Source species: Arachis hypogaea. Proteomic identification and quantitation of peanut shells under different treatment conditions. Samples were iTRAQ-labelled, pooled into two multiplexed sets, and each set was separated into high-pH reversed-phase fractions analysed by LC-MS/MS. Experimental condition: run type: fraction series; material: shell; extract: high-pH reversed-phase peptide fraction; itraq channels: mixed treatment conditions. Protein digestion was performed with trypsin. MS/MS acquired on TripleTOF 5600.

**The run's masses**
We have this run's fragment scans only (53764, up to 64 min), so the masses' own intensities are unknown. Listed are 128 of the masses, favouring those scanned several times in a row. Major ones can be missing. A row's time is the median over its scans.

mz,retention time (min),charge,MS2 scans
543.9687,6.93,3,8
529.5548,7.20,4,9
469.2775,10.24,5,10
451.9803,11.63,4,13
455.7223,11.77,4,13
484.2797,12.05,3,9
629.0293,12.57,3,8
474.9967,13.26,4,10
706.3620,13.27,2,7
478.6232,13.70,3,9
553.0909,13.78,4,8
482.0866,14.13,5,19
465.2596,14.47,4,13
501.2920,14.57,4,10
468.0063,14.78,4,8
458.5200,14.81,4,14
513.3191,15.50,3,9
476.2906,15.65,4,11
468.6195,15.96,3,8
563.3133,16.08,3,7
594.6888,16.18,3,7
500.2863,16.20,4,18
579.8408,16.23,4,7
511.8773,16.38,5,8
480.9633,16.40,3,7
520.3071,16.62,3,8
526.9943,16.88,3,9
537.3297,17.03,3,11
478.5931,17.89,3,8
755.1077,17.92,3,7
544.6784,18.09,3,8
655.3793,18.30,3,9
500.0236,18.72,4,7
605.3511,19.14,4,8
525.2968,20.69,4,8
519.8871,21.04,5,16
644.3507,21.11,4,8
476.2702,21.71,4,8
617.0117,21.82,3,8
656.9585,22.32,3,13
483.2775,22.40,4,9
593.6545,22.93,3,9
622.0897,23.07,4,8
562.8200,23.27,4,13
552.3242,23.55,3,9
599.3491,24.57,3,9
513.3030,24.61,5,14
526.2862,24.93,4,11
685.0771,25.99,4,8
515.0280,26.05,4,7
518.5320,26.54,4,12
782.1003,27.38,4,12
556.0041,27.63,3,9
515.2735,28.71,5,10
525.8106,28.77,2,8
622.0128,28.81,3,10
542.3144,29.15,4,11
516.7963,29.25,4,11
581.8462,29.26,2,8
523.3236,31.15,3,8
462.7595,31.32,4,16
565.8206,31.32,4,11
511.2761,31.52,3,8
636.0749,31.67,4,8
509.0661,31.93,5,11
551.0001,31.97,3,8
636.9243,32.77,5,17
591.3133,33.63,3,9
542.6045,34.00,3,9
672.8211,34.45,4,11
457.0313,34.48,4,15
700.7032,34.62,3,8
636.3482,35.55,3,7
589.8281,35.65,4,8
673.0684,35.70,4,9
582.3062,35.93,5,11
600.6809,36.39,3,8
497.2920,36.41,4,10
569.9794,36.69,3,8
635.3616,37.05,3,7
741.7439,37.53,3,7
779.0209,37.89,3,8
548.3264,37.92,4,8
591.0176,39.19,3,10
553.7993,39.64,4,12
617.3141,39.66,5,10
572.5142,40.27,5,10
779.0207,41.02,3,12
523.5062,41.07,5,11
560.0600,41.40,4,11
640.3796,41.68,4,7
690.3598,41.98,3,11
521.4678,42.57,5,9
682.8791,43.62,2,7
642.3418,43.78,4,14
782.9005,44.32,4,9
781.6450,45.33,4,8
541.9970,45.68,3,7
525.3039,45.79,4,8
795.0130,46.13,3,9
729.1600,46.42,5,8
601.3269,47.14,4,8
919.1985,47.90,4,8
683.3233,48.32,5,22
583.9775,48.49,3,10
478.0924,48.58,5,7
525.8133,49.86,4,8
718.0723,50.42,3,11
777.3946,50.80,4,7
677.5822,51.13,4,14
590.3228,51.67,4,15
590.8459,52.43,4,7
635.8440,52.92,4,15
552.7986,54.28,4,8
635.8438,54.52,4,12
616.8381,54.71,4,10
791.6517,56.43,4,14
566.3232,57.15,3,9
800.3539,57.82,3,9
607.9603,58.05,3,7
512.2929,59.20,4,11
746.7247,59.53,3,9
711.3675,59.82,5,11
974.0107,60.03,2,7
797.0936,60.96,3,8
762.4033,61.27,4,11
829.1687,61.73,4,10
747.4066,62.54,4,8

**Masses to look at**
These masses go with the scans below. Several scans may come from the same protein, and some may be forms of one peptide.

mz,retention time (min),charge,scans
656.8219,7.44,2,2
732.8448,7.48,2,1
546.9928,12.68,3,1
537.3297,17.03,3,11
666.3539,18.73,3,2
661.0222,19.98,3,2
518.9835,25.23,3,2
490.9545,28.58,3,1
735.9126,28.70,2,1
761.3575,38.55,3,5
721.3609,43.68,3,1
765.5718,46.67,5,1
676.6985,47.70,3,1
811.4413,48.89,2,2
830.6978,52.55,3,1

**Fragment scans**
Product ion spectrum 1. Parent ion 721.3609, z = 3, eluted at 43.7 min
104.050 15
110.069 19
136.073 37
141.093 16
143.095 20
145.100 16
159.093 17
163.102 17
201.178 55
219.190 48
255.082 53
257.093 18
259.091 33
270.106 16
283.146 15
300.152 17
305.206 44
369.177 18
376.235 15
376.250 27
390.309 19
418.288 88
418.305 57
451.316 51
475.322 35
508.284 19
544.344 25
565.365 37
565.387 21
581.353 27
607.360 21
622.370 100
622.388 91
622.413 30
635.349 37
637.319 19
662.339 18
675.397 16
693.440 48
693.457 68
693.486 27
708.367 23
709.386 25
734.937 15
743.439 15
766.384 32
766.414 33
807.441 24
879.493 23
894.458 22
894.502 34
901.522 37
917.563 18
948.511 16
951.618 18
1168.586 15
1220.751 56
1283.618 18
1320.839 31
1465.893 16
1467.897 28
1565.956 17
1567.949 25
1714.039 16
Peak assignments: 508.284 = y4+, 637.319 = y5+ +E, 708.367 = y6+ +A, 807.441 = y7+ +V, 894.458 = y8+ +S, 1283.618 = y12+, 376.250 = b1+ +[+304.2054]-A, 475.322 = b2+ +V, 635.349 = b3+ +C[+57.0215], 766.384 = b4+ +M, 948.511 = b6-H2O+, 607.360 = a3+, 104.050 = imm M
Peptide: [+304.2054]-AVC[+57.0215]MISNSTSVAEVFSR
ID confidence: almost certain, 99%
Other possibilities: none close
Protein: Tubulin alpha chain (Ahy_A07g033303, A0A445BU13)

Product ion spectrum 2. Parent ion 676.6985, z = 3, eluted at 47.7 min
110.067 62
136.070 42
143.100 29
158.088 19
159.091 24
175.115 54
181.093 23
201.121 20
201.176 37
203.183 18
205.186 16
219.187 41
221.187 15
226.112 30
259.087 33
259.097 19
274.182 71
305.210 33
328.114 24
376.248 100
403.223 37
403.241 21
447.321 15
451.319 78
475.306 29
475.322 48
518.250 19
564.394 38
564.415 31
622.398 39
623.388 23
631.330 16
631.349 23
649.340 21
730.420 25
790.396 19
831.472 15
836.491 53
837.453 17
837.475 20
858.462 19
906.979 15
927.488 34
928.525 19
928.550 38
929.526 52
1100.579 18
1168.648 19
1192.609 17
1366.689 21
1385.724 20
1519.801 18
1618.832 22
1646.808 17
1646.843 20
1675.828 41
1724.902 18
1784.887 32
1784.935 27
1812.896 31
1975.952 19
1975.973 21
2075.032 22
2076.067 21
Peak assignments: 403.223 = y3+ +EVR, 518.250 = y4+ +D, 631.349 = y5+ +I, 730.420 = y6+ +V, 831.472 = y7+ +T, 928.525 = y8+ +P, 1192.609 = y10+ +LE[+21.9819], 376.248 = b1+ +[+304.2054]-A, 475.322 = b2+ +V, 622.398 = b3+ +F, 836.491 = b5+ +VD, 1100.579 = b7+ +LE[+21.9819], 447.321 = a2+
Peptide: [+304.2054]-AVFVDLEPTVIDEVR, carrying a sodium ion in place of a proton (+21.982 Da) at an undetermined site
ID confidence: highly likely, 90%
Other possibilities: none close
Protein: Tubulin alpha chain (Ahy_A07g033303, A0A445BU13)

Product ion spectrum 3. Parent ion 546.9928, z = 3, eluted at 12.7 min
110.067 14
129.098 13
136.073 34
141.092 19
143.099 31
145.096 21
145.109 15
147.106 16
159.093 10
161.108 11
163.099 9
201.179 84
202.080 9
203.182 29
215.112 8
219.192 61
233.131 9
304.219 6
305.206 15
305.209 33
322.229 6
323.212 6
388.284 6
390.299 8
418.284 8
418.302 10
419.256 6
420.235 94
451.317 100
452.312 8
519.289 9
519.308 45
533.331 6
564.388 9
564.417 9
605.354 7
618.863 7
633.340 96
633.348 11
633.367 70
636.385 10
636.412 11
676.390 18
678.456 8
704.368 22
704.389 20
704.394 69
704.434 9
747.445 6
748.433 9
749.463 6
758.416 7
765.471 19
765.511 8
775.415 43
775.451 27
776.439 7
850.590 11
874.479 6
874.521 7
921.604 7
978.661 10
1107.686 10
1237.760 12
Peak assignments: 451.317 = y1+ +K[+304.2054], 564.388 = y2+ +I, 678.456 = y3+ +N, 765.471 = y4+ +S, 420.235 = b1+ +[+304.2054]-D, 519.308 = b2+ +V, 633.348 = b3+ +N, 704.389 = b4+ +A, 775.415 = b5+ +A, 874.479 = b6+ +V, 748.433 = y4-NH3+, 605.354 = a3+, 676.390 = a4+, 305.209 = cleaved tag
Peptide: [+304.2054]-DVNAAVSNIK[+304.2054]
ID confidence: almost certain, 99%
Other possibilities: none close
Protein: a variant or close relative of Tubulin alpha chain (Ahy_A07g033303, A0A445BU13)

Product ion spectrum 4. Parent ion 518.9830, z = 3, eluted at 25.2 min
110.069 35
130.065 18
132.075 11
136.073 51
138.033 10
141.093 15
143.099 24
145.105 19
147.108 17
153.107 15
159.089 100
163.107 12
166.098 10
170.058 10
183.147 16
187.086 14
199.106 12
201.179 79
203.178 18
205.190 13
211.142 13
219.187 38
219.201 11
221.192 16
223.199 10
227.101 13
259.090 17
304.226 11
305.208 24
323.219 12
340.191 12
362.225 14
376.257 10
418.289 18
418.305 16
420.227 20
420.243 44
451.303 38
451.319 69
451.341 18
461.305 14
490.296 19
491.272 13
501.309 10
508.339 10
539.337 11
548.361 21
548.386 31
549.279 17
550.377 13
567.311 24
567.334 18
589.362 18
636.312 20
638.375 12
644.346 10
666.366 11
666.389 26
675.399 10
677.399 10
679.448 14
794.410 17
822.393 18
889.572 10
Peak assignments: 451.319 = y1+ +K[+304.2054], 550.377 = y2+ +V, 889.572 = y5+ +PIE, 420.243 = b1+ +[+304.2054]-D, 567.311 = b2+ +F, 666.366 = b3+ +V, 638.375 = a3+
Peptide: [+304.2054]-DFVPIEVK[+304.2054]
ID confidence: highly likely, 90%
Other possibilities: none close
Protein: Phytanoyl-CoA dioxygenase (Ahy_B04g070811, A0A444ZJ21)

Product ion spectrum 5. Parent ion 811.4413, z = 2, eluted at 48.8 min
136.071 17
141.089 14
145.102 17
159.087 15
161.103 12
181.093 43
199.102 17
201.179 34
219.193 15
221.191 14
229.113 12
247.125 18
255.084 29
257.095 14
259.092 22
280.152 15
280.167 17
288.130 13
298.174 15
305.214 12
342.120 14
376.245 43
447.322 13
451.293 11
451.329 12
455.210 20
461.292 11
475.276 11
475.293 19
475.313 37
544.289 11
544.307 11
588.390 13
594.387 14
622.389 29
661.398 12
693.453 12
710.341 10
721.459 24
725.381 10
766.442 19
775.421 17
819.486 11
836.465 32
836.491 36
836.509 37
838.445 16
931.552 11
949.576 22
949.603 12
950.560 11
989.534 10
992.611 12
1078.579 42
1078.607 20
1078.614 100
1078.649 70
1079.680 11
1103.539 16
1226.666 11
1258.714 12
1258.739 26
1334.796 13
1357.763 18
Relative to scan 2, this peptide measures about 406.21 Da lighter. Recurring here: scan 2's b1+, b2+, b3+ and b5+.
Peak assignments: 247.125 = y2+ +ID, 544.289 = y5+ +PTV, 376.245 = b1+ +[+304.2054]-A, 475.313 = b2+ +V, 622.389 = b3+ +F, 721.459 = b4+ +V, 836.491 = b5+ +D, 949.576 = b6+ +L, 1078.607 = b7+ +E, 931.552 = b6-H2O+, 1258.714 = b9-H2O+, 1357.763 = b10-H2O+, 447.322 = a2+, 594.387 = a3+, 280.167 = internal PTV-H2O, 298.174 = internal PTV, 455.210 = internal DLEP, 305.214 = cleaved tag
Peptide: [+304.2054]-AVFVDLEPTVID
ID confidence: almost certain, 99%
Other possibilities: none close
Protein: Tubulin alpha chain (Ahy_A07g033303, A0A445BU13)

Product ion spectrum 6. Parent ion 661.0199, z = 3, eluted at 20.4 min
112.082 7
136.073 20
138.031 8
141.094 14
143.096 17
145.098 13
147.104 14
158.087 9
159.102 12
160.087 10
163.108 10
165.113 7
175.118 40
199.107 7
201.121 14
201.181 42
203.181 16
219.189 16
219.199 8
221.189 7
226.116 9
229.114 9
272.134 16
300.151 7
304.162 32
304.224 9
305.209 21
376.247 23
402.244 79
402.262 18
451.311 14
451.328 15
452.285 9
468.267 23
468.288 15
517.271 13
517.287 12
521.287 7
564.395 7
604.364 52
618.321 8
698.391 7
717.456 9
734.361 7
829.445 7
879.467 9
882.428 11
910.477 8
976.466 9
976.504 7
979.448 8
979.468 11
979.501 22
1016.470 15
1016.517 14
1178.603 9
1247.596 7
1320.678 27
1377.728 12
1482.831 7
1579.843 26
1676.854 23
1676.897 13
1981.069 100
Peak assignments: 175.118 = y1+ +R, 402.244 = y3+ +LN, 517.271 = y4+ +N[+0.9840], 618.321 = y5+ +T, 882.428 = y7+ +TY, 979.501 = y8+ +P, 1377.728 = y11+ +IER, 376.247 = b1+ +[+304.2054]-A, 604.364 = b3+ +LD, 717.456 = b4+ +I, 1579.843 = b11+, 272.134 = y2-NH3+, 1247.596 = y10-NH3+, 1981.069 = parent+
Peptide: [+304.2054]-ALDIERPTYTN[+0.9840]LNR
ID confidence: almost certain, 98%
Other possibilities: none close
Protein: a variant or close relative of Tubulin alpha chain (Ahy_A07g033303, A0A445BU13)

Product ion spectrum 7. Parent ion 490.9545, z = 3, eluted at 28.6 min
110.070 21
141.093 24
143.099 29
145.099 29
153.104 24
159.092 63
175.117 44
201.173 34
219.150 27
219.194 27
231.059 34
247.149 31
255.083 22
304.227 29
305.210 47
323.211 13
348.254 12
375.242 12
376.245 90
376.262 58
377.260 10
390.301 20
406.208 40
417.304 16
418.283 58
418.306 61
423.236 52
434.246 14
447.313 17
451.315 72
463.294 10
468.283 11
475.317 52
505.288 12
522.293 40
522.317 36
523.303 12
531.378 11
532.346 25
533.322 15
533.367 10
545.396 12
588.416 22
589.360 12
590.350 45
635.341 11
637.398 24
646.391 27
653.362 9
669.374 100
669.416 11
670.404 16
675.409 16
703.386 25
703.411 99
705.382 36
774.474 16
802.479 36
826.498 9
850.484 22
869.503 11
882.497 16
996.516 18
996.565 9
Peak assignments: 175.117 = y1+ +R, 423.236 = y3+ +FT, 669.374 = y5+ +FV, 882.497 = y8+ +GGV, 996.516 = y10+ +GG, 376.245 = b1+ +[+304.2054]-A, 475.317 = b2+ +V, 532.346 = b3+ +G, 589.360 = b4+ +G, 646.391 = b5+ +G, 703.411 = b6+ +G, 802.479 = b7+ +V, 406.208 = y3-NH3+, 348.254 = a1+, 675.409 = a6+
Peptide: [+304.2054]-AVGGGGVFVFTR
ID confidence: almost certain, 99%
Other possibilities: none close
Protein: Plastid lipid-associated protein/fibrillin conserved domain-containing protein (Ahy_A04g021651, A0A445DL05)

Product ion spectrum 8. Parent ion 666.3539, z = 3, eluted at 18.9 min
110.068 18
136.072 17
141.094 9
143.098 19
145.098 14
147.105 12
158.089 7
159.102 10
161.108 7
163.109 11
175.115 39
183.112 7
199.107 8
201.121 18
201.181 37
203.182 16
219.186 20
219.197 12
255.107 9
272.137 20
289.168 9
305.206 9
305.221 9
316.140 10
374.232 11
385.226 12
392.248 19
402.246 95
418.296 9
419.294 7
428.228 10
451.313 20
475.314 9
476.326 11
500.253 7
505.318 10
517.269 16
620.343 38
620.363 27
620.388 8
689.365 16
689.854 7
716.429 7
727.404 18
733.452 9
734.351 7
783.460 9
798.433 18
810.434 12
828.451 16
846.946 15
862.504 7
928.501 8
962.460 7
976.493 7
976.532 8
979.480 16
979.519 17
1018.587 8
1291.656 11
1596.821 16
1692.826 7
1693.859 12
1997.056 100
Peak assignments: 289.168 = y2+ +NR, 402.246 = y3+ +L, 517.269 = y4+ +N[+0.9840], 979.480 = y8+, 689.365 = y11++ +IER, 392.248 = b1+ +[+304.2054]-S, 620.363 = b3+ +LD, 733.452 = b4+ +I, 862.504 = b5+ +E, 1018.587 = b6+ +R, 798.433 = b11++, 272.137 = y2-NH3+, 385.226 = y3-NH3+, 500.253 = y4-NH3+, 962.460 = y8-NH3+
Peptide: [+304.2054]-SLDIERPTYTN[+0.9840]LNR
ID confidence: highly likely, 85%
Other possibilities: anything else [less likely, 15%]
Protein: Tubulin alpha chain (Ahy_A07g033303, A0A445BU13)

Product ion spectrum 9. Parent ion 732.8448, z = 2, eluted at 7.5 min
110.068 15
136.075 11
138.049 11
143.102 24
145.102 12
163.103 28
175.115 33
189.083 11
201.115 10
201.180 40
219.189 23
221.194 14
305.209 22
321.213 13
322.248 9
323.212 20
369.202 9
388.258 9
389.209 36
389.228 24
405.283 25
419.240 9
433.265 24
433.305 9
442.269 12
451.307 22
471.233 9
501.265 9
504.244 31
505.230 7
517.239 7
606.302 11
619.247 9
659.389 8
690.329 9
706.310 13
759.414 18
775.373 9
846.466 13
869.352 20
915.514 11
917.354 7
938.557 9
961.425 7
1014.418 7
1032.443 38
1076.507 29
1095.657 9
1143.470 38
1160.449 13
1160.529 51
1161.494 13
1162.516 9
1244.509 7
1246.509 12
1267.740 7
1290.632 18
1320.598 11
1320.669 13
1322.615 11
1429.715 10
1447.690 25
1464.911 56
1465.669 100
Peak assignments: 389.209 = y3+ +VDR, 504.244 = y4+ +D, 706.310 = y6+ +SN[+0.9840], 869.352 = y7+ +Y, 1032.443 = y8+ +Y, 433.265 = b1+ +[+304.2054]-Q, 1014.418 = y8-H2O+, 405.283 = a1+, 136.075 = imm Y, 305.209 = cleaved tag
Peptide: [+304.2054]-QYYSN[+0.9840]DVDR
ID confidence: highly likely, 95%
Other possibilities: none close
Protein: 2-oxoglutarate dehydrogenase, mitochondrial (Ahy_A04g017206, A0A445DAD3)

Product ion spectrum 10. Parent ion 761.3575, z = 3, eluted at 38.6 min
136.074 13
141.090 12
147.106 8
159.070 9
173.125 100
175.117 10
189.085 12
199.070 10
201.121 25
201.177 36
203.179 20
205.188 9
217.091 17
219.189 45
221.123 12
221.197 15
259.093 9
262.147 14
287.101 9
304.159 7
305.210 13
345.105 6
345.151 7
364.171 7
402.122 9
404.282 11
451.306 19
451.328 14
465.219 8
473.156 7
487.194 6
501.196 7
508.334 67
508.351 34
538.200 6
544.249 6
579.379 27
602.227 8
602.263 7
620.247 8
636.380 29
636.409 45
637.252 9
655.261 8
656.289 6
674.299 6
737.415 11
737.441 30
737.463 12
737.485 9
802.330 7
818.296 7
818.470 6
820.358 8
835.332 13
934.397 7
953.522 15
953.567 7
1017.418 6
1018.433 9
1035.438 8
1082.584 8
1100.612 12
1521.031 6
Peak assignments: 508.334 = y2+ +GK[+304.2054], 579.379 = y3+ +A, 636.409 = y4+ +G, 737.441 = y5+ +T, 953.522 = y7+ +SE, 201.121 = b2+ +TV, 820.358 = b9+, 934.397 = b10+ +N, 1035.438 = b11+ +T, 1082.584 = y8-H2O+, 655.261 = b8-H2O+, 802.330 = b9-H2O+, 1017.418 = b11-H2O+, 287.101 = internal GGGD, 345.105 = internal GGDD
Peptide: TVGGGDDAFNTFFSETGAGK[+304.2054]
ID confidence: highly likely, 90%
Other possibilities: none close
Protein: Tubulin alpha chain (Ahy_A07g033303, A0A445BU13)

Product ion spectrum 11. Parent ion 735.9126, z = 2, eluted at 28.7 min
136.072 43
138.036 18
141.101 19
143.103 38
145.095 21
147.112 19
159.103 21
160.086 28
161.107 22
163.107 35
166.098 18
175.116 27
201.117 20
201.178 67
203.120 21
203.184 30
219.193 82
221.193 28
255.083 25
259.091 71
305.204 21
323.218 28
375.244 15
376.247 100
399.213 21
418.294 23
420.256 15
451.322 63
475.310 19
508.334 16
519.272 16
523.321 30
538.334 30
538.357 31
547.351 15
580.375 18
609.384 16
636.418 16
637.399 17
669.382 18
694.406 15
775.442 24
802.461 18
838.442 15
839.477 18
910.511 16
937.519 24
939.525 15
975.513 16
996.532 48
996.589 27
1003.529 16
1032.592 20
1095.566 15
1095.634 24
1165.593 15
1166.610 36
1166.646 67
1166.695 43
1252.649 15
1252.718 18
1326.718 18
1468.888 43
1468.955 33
Same neutral mass as scan 7, in a different charge state and at about the same time. The peaks in common include scan 7's b1+, b2+, b7+, y1+, y5+ and y10+.
Peak assignments: 175.116 = y1+ +R, 669.382 = y5+, 996.532 = y10+, 1095.566 = y11+ +V, 376.247 = b1+ +[+304.2054]-A, 475.310 = b2+ +V, 802.461 = b7+
Peptide: [+304.2054]-AVGGGGVFVFTR
ID confidence: highly likely, 90%
Other possibilities: none close
Protein: Plastid lipid-associated protein/fibrillin conserved domain-containing protein (Ahy_A04g021651, A0A445DL05)

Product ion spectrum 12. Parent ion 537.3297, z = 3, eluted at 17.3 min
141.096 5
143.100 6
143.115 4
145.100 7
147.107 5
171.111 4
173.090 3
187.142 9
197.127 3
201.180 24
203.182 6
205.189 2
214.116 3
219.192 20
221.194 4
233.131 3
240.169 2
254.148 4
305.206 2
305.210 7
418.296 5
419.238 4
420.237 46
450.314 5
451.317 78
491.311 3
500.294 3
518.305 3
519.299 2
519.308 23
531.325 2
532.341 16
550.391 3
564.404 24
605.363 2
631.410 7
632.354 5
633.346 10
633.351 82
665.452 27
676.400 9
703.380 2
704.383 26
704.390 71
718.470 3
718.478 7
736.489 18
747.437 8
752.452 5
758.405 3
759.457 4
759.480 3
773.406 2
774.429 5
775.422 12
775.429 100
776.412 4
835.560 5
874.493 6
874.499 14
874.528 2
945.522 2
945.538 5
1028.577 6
Peak assignments: 451.317 = y1+ +K[+304.2054], 564.404 = y2+ +I, 665.452 = y3+ +T, 736.489 = y4+ +A, 835.560 = y5+ +V, 420.237 = b1+ +[+304.2054]-D, 519.308 = b2+ +V, 633.351 = b3+ +N, 704.390 = b4+ +A, 775.422 = b5+ +A, 874.493 = b6+ +V, 945.538 = b7+ +A, 718.478 = y4-H2O+, 758.405 = b5-NH3+, 1028.577 = b8-H2O+, 491.311 = a2+, 605.363 = a3+, 531.325 = parent-H2O+++, 171.111 = internal AV, 173.090 = internal AT, 305.210 = cleaved tag
Peptide: [+304.2054]-DVNAAVATIK[+304.2054]
ID confidence: almost certain, 99%
Other possibilities: none close
Protein: Tubulin alpha chain (Ahy_A07g033303, A0A445BU13)

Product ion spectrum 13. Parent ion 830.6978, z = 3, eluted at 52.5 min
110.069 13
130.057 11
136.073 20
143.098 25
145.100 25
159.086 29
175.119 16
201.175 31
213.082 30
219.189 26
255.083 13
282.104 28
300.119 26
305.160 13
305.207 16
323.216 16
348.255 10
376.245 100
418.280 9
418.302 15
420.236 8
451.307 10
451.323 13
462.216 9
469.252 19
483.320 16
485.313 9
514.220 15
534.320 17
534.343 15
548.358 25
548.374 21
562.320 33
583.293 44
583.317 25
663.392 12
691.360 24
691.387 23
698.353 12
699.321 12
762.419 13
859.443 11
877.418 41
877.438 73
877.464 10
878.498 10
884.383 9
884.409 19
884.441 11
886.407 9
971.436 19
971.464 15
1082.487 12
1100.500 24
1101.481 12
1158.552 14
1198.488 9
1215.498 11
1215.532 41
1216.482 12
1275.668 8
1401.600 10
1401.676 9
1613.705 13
Peak assignments: 175.119 = y1+ +R, 469.252 = y3+ +FF, 583.293 = y4+ +N, 884.409 = y6+ +WD, 971.436 = y7+ +S, 1100.500 = y8+ +E, 1215.498 = y9+ +D, 1401.600 = y11+ +SV, 1613.705 = y13+ +PN[+0.9840], 376.245 = b1+ +[+304.2054]-A, 562.320 = b2+ +W, 691.360 = b3+ +E, 762.419 = b4+ +A, 877.438 = b5+ +D, 305.160 = y2-NH3+, 1082.487 = y8-H2O+, 1198.488 = y9-NH3+, 1158.552 = b8-H2O+, 348.255 = a1+, 534.343 = a2+, 300.119 = internal PN[+0.9840]S
Peptide: [+304.2054]-AWEADPN[+0.9840]SVDESWDNFFR
ID confidence: more likely than not, 70%
Other possibilities: [+304.2054]-AWEADPNSVDESWDNFFR selected as M+1 [less likely, 25%]
Protein: 2-oxoglutarate dehydrogenase, mitochondrial (Ahy_A04g017206, A0A445DAD3)

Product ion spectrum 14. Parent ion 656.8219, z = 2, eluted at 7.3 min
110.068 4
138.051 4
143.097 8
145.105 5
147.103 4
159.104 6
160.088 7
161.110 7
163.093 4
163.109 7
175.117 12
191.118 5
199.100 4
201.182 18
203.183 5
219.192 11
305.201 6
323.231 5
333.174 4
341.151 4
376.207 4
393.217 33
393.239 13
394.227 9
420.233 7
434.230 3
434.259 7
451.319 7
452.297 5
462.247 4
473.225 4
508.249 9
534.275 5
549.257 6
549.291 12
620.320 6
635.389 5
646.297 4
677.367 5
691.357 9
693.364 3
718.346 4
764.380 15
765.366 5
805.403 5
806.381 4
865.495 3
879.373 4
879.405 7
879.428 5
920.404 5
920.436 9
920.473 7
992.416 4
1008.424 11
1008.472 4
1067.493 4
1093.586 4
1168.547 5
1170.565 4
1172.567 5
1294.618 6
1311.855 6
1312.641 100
Peak assignments: 175.117 = y1+ +R, 393.217 = y3+ +FA, 508.249 = y4+ +N[+0.9840], 764.380 = y7+ +AAN, 879.405 = y8+ +D, 434.259 = b1+ +[+304.2054]-E, 549.291 = b2+ +D, 620.320 = b3+ +A, 691.357 = b4+ +A, 805.403 = b5+ +N, 920.436 = b6+ +N[+0.9840], 1067.493 = b7+ +F, 1312.641 = parent+
Peptide: [+304.2054]-EDAANN[+0.9840]FAR
ID confidence: highly likely, 95%
Other possibilities: [+304.2054]-EDAAN[+0.9840]NFAR [less likely, 5%]
Protein: Tubulin alpha chain (Ahy_A07g033303, A0A445BU13)

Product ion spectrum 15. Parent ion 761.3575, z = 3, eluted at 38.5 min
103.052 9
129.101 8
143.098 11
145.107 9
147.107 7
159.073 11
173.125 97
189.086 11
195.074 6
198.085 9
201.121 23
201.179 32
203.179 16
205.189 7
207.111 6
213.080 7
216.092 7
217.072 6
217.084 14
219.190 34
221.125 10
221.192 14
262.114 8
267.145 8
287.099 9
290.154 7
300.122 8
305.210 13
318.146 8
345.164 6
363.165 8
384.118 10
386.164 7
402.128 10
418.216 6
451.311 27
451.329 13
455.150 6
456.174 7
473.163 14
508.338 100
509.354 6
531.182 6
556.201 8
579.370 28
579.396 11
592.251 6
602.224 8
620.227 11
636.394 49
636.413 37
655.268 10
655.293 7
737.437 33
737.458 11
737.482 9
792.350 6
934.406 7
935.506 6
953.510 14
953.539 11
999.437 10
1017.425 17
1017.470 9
The same precursor as scan 10 and at about the same time. The peaks in common include that scan's b2+, y2+, y3+, y4+, y5+ and y7+.
Peak assignments: 451.311 = y1+ +K[+304.2054], 508.338 = y2+ +G, 579.370 = y3+ +A, 636.394 = y4+ +G, 737.437 = y5+ +T, 953.510 = y7+ +SE, 201.121 = b2+ +TV, 602.224 = b7+, 935.506 = y7-H2O+, 655.268 = b8-H2O+, 1017.425 = b11-H2O+, 173.125 = a2+, 159.073 = internal TG, 262.114 = internal FN, 363.165 = internal FNT, 305.210 = cleaved tag
Peptide: TVGGGDDAFNTFFSETGAGK[+304.2054]
ID confidence: highly likely, 90%
Other possibilities: none close
Protein: Tubulin alpha chain (Ahy_A07g033303, A0A445BU13)

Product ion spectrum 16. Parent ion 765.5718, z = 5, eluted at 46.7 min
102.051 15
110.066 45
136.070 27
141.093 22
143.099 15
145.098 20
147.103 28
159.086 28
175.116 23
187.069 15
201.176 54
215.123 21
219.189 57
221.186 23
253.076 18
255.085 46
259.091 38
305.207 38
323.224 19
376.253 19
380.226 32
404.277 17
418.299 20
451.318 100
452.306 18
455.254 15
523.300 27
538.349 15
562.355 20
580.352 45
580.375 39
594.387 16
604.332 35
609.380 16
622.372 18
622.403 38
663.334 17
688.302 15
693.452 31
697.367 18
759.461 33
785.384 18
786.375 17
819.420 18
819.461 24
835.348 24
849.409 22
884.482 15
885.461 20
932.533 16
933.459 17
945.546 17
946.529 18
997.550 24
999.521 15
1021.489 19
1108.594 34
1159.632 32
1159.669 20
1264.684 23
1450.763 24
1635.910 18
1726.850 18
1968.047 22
Peak assignments: 451.318 = y1+ +K[+304.2054], 580.352 = y2+ +E, 693.452 = y3+ +L, 1635.910 = y12+, 376.253 = b1+ +[+304.2054]-A, 759.461 = b4+ +FVH, 380.226 = b4++, 945.546 = b5+ +W, 1108.594 = b6+ +Y, 604.332 = b7++ +V, 1264.684 = b8+ +G, 697.367 = b9++ +E, 1450.763 = b10+ +G, 1726.850 = b12+ +M[+15.9949]E, 1021.489 = b15++ +EGE, 562.355 = y2-H2O+, 594.387 = a3+
Peptide: [+304.2054]-AFVHWYVGEGM[+15.9949]EEGEFSEAREDLAALEK[+304.2054]
ID confidence: highly likely, 90%
Other possibilities: none close
Protein: Tubulin alpha chain (Ahy_A07g033303, A0A445BU13)

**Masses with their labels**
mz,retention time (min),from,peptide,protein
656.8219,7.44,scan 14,[+304.2054]-EDAANN[+0.9840]FAR (site uncertain),Tubulin alpha chain (A0A445BU13)
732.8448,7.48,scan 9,[+304.2054]-QYYSN[+0.9840]DVDR,"2-oxoglutarate dehydrogenase, mitochondrial (A0A445DAD3)"
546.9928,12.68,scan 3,[+304.2054]-DVNAAVSNIK[+304.2054],a variant or close relative of Tubulin alpha chain (A0A445BU13)
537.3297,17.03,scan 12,[+304.2054]-DVNAAVATIK[+304.2054],Tubulin alpha chain (A0A445BU13)
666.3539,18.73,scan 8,[+304.2054]-SLDIERPTYTN[+0.9840]LNR,Tubulin alpha chain (A0A445BU13)
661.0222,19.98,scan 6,[+304.2054]-ALDIERPTYTN[+0.9840]LNR,a variant or close relative of Tubulin alpha chain (A0A445BU13)
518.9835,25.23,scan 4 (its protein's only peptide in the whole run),[+304.2054]-DFVPIEVK[+304.2054],Phytanoyl-CoA dioxygenase (A0A444ZJ21) (rests on one peptide)
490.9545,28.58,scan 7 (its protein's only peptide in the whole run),[+304.2054]-AVGGGGVFVFTR,Plastid lipid-associated protein/fibrillin conserved domain-containing protein (A0A445DL05) (rests on one peptide)
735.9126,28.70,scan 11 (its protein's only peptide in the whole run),[+304.2054]-AVGGGGVFVFTR,Plastid lipid-associated protein/fibrillin conserved domain-containing protein (A0A445DL05) (rests on one peptide)
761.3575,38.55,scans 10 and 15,TVGGGDDAFNTFFSETGAGK[+304.2054],Tubulin alpha chain (A0A445BU13)
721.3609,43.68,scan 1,[+304.2054]-AVC[+57.0215]MISNSTSVAEVFSR,Tubulin alpha chain (A0A445BU13)
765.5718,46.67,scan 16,[+304.2054]-AFVHWYVGEGM[+15.9949]EEGEFSEAREDLAALEK[+304.2054],Tubulin alpha chain (A0A445BU13)
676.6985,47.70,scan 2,"[+304.2054]-AVFVDLEPTVIDEVR plus a sodium ion in place of a proton (+21.982 Da), site not determined",Tubulin alpha chain (A0A445BU13)
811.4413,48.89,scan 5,[+304.2054]-AVFVDLEPTVID,Tubulin alpha chain (A0A445BU13)
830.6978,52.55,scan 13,[+304.2054]-AWEADPN[+0.9840]SVDESWDNFFR (uncertain),"2-oxoglutarate dehydrogenase, mitochondrial (A0A445DAD3)"

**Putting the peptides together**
- Scans 1, 2, 3, 5, 6, 8, 10, 12, 14, 15 and 16: 10 peptides of Tubulin alpha chain (Ahy_A07g033303, A0A445BU13) or of its close relatives.
- Scans 9 and 13: 2 peptides of 2-oxoglutarate dehydrogenase, mitochondrial (Ahy_A04g017206, A0A445DAD3). These scans cover residues 90-107 and 390-398 of its 1051 residues.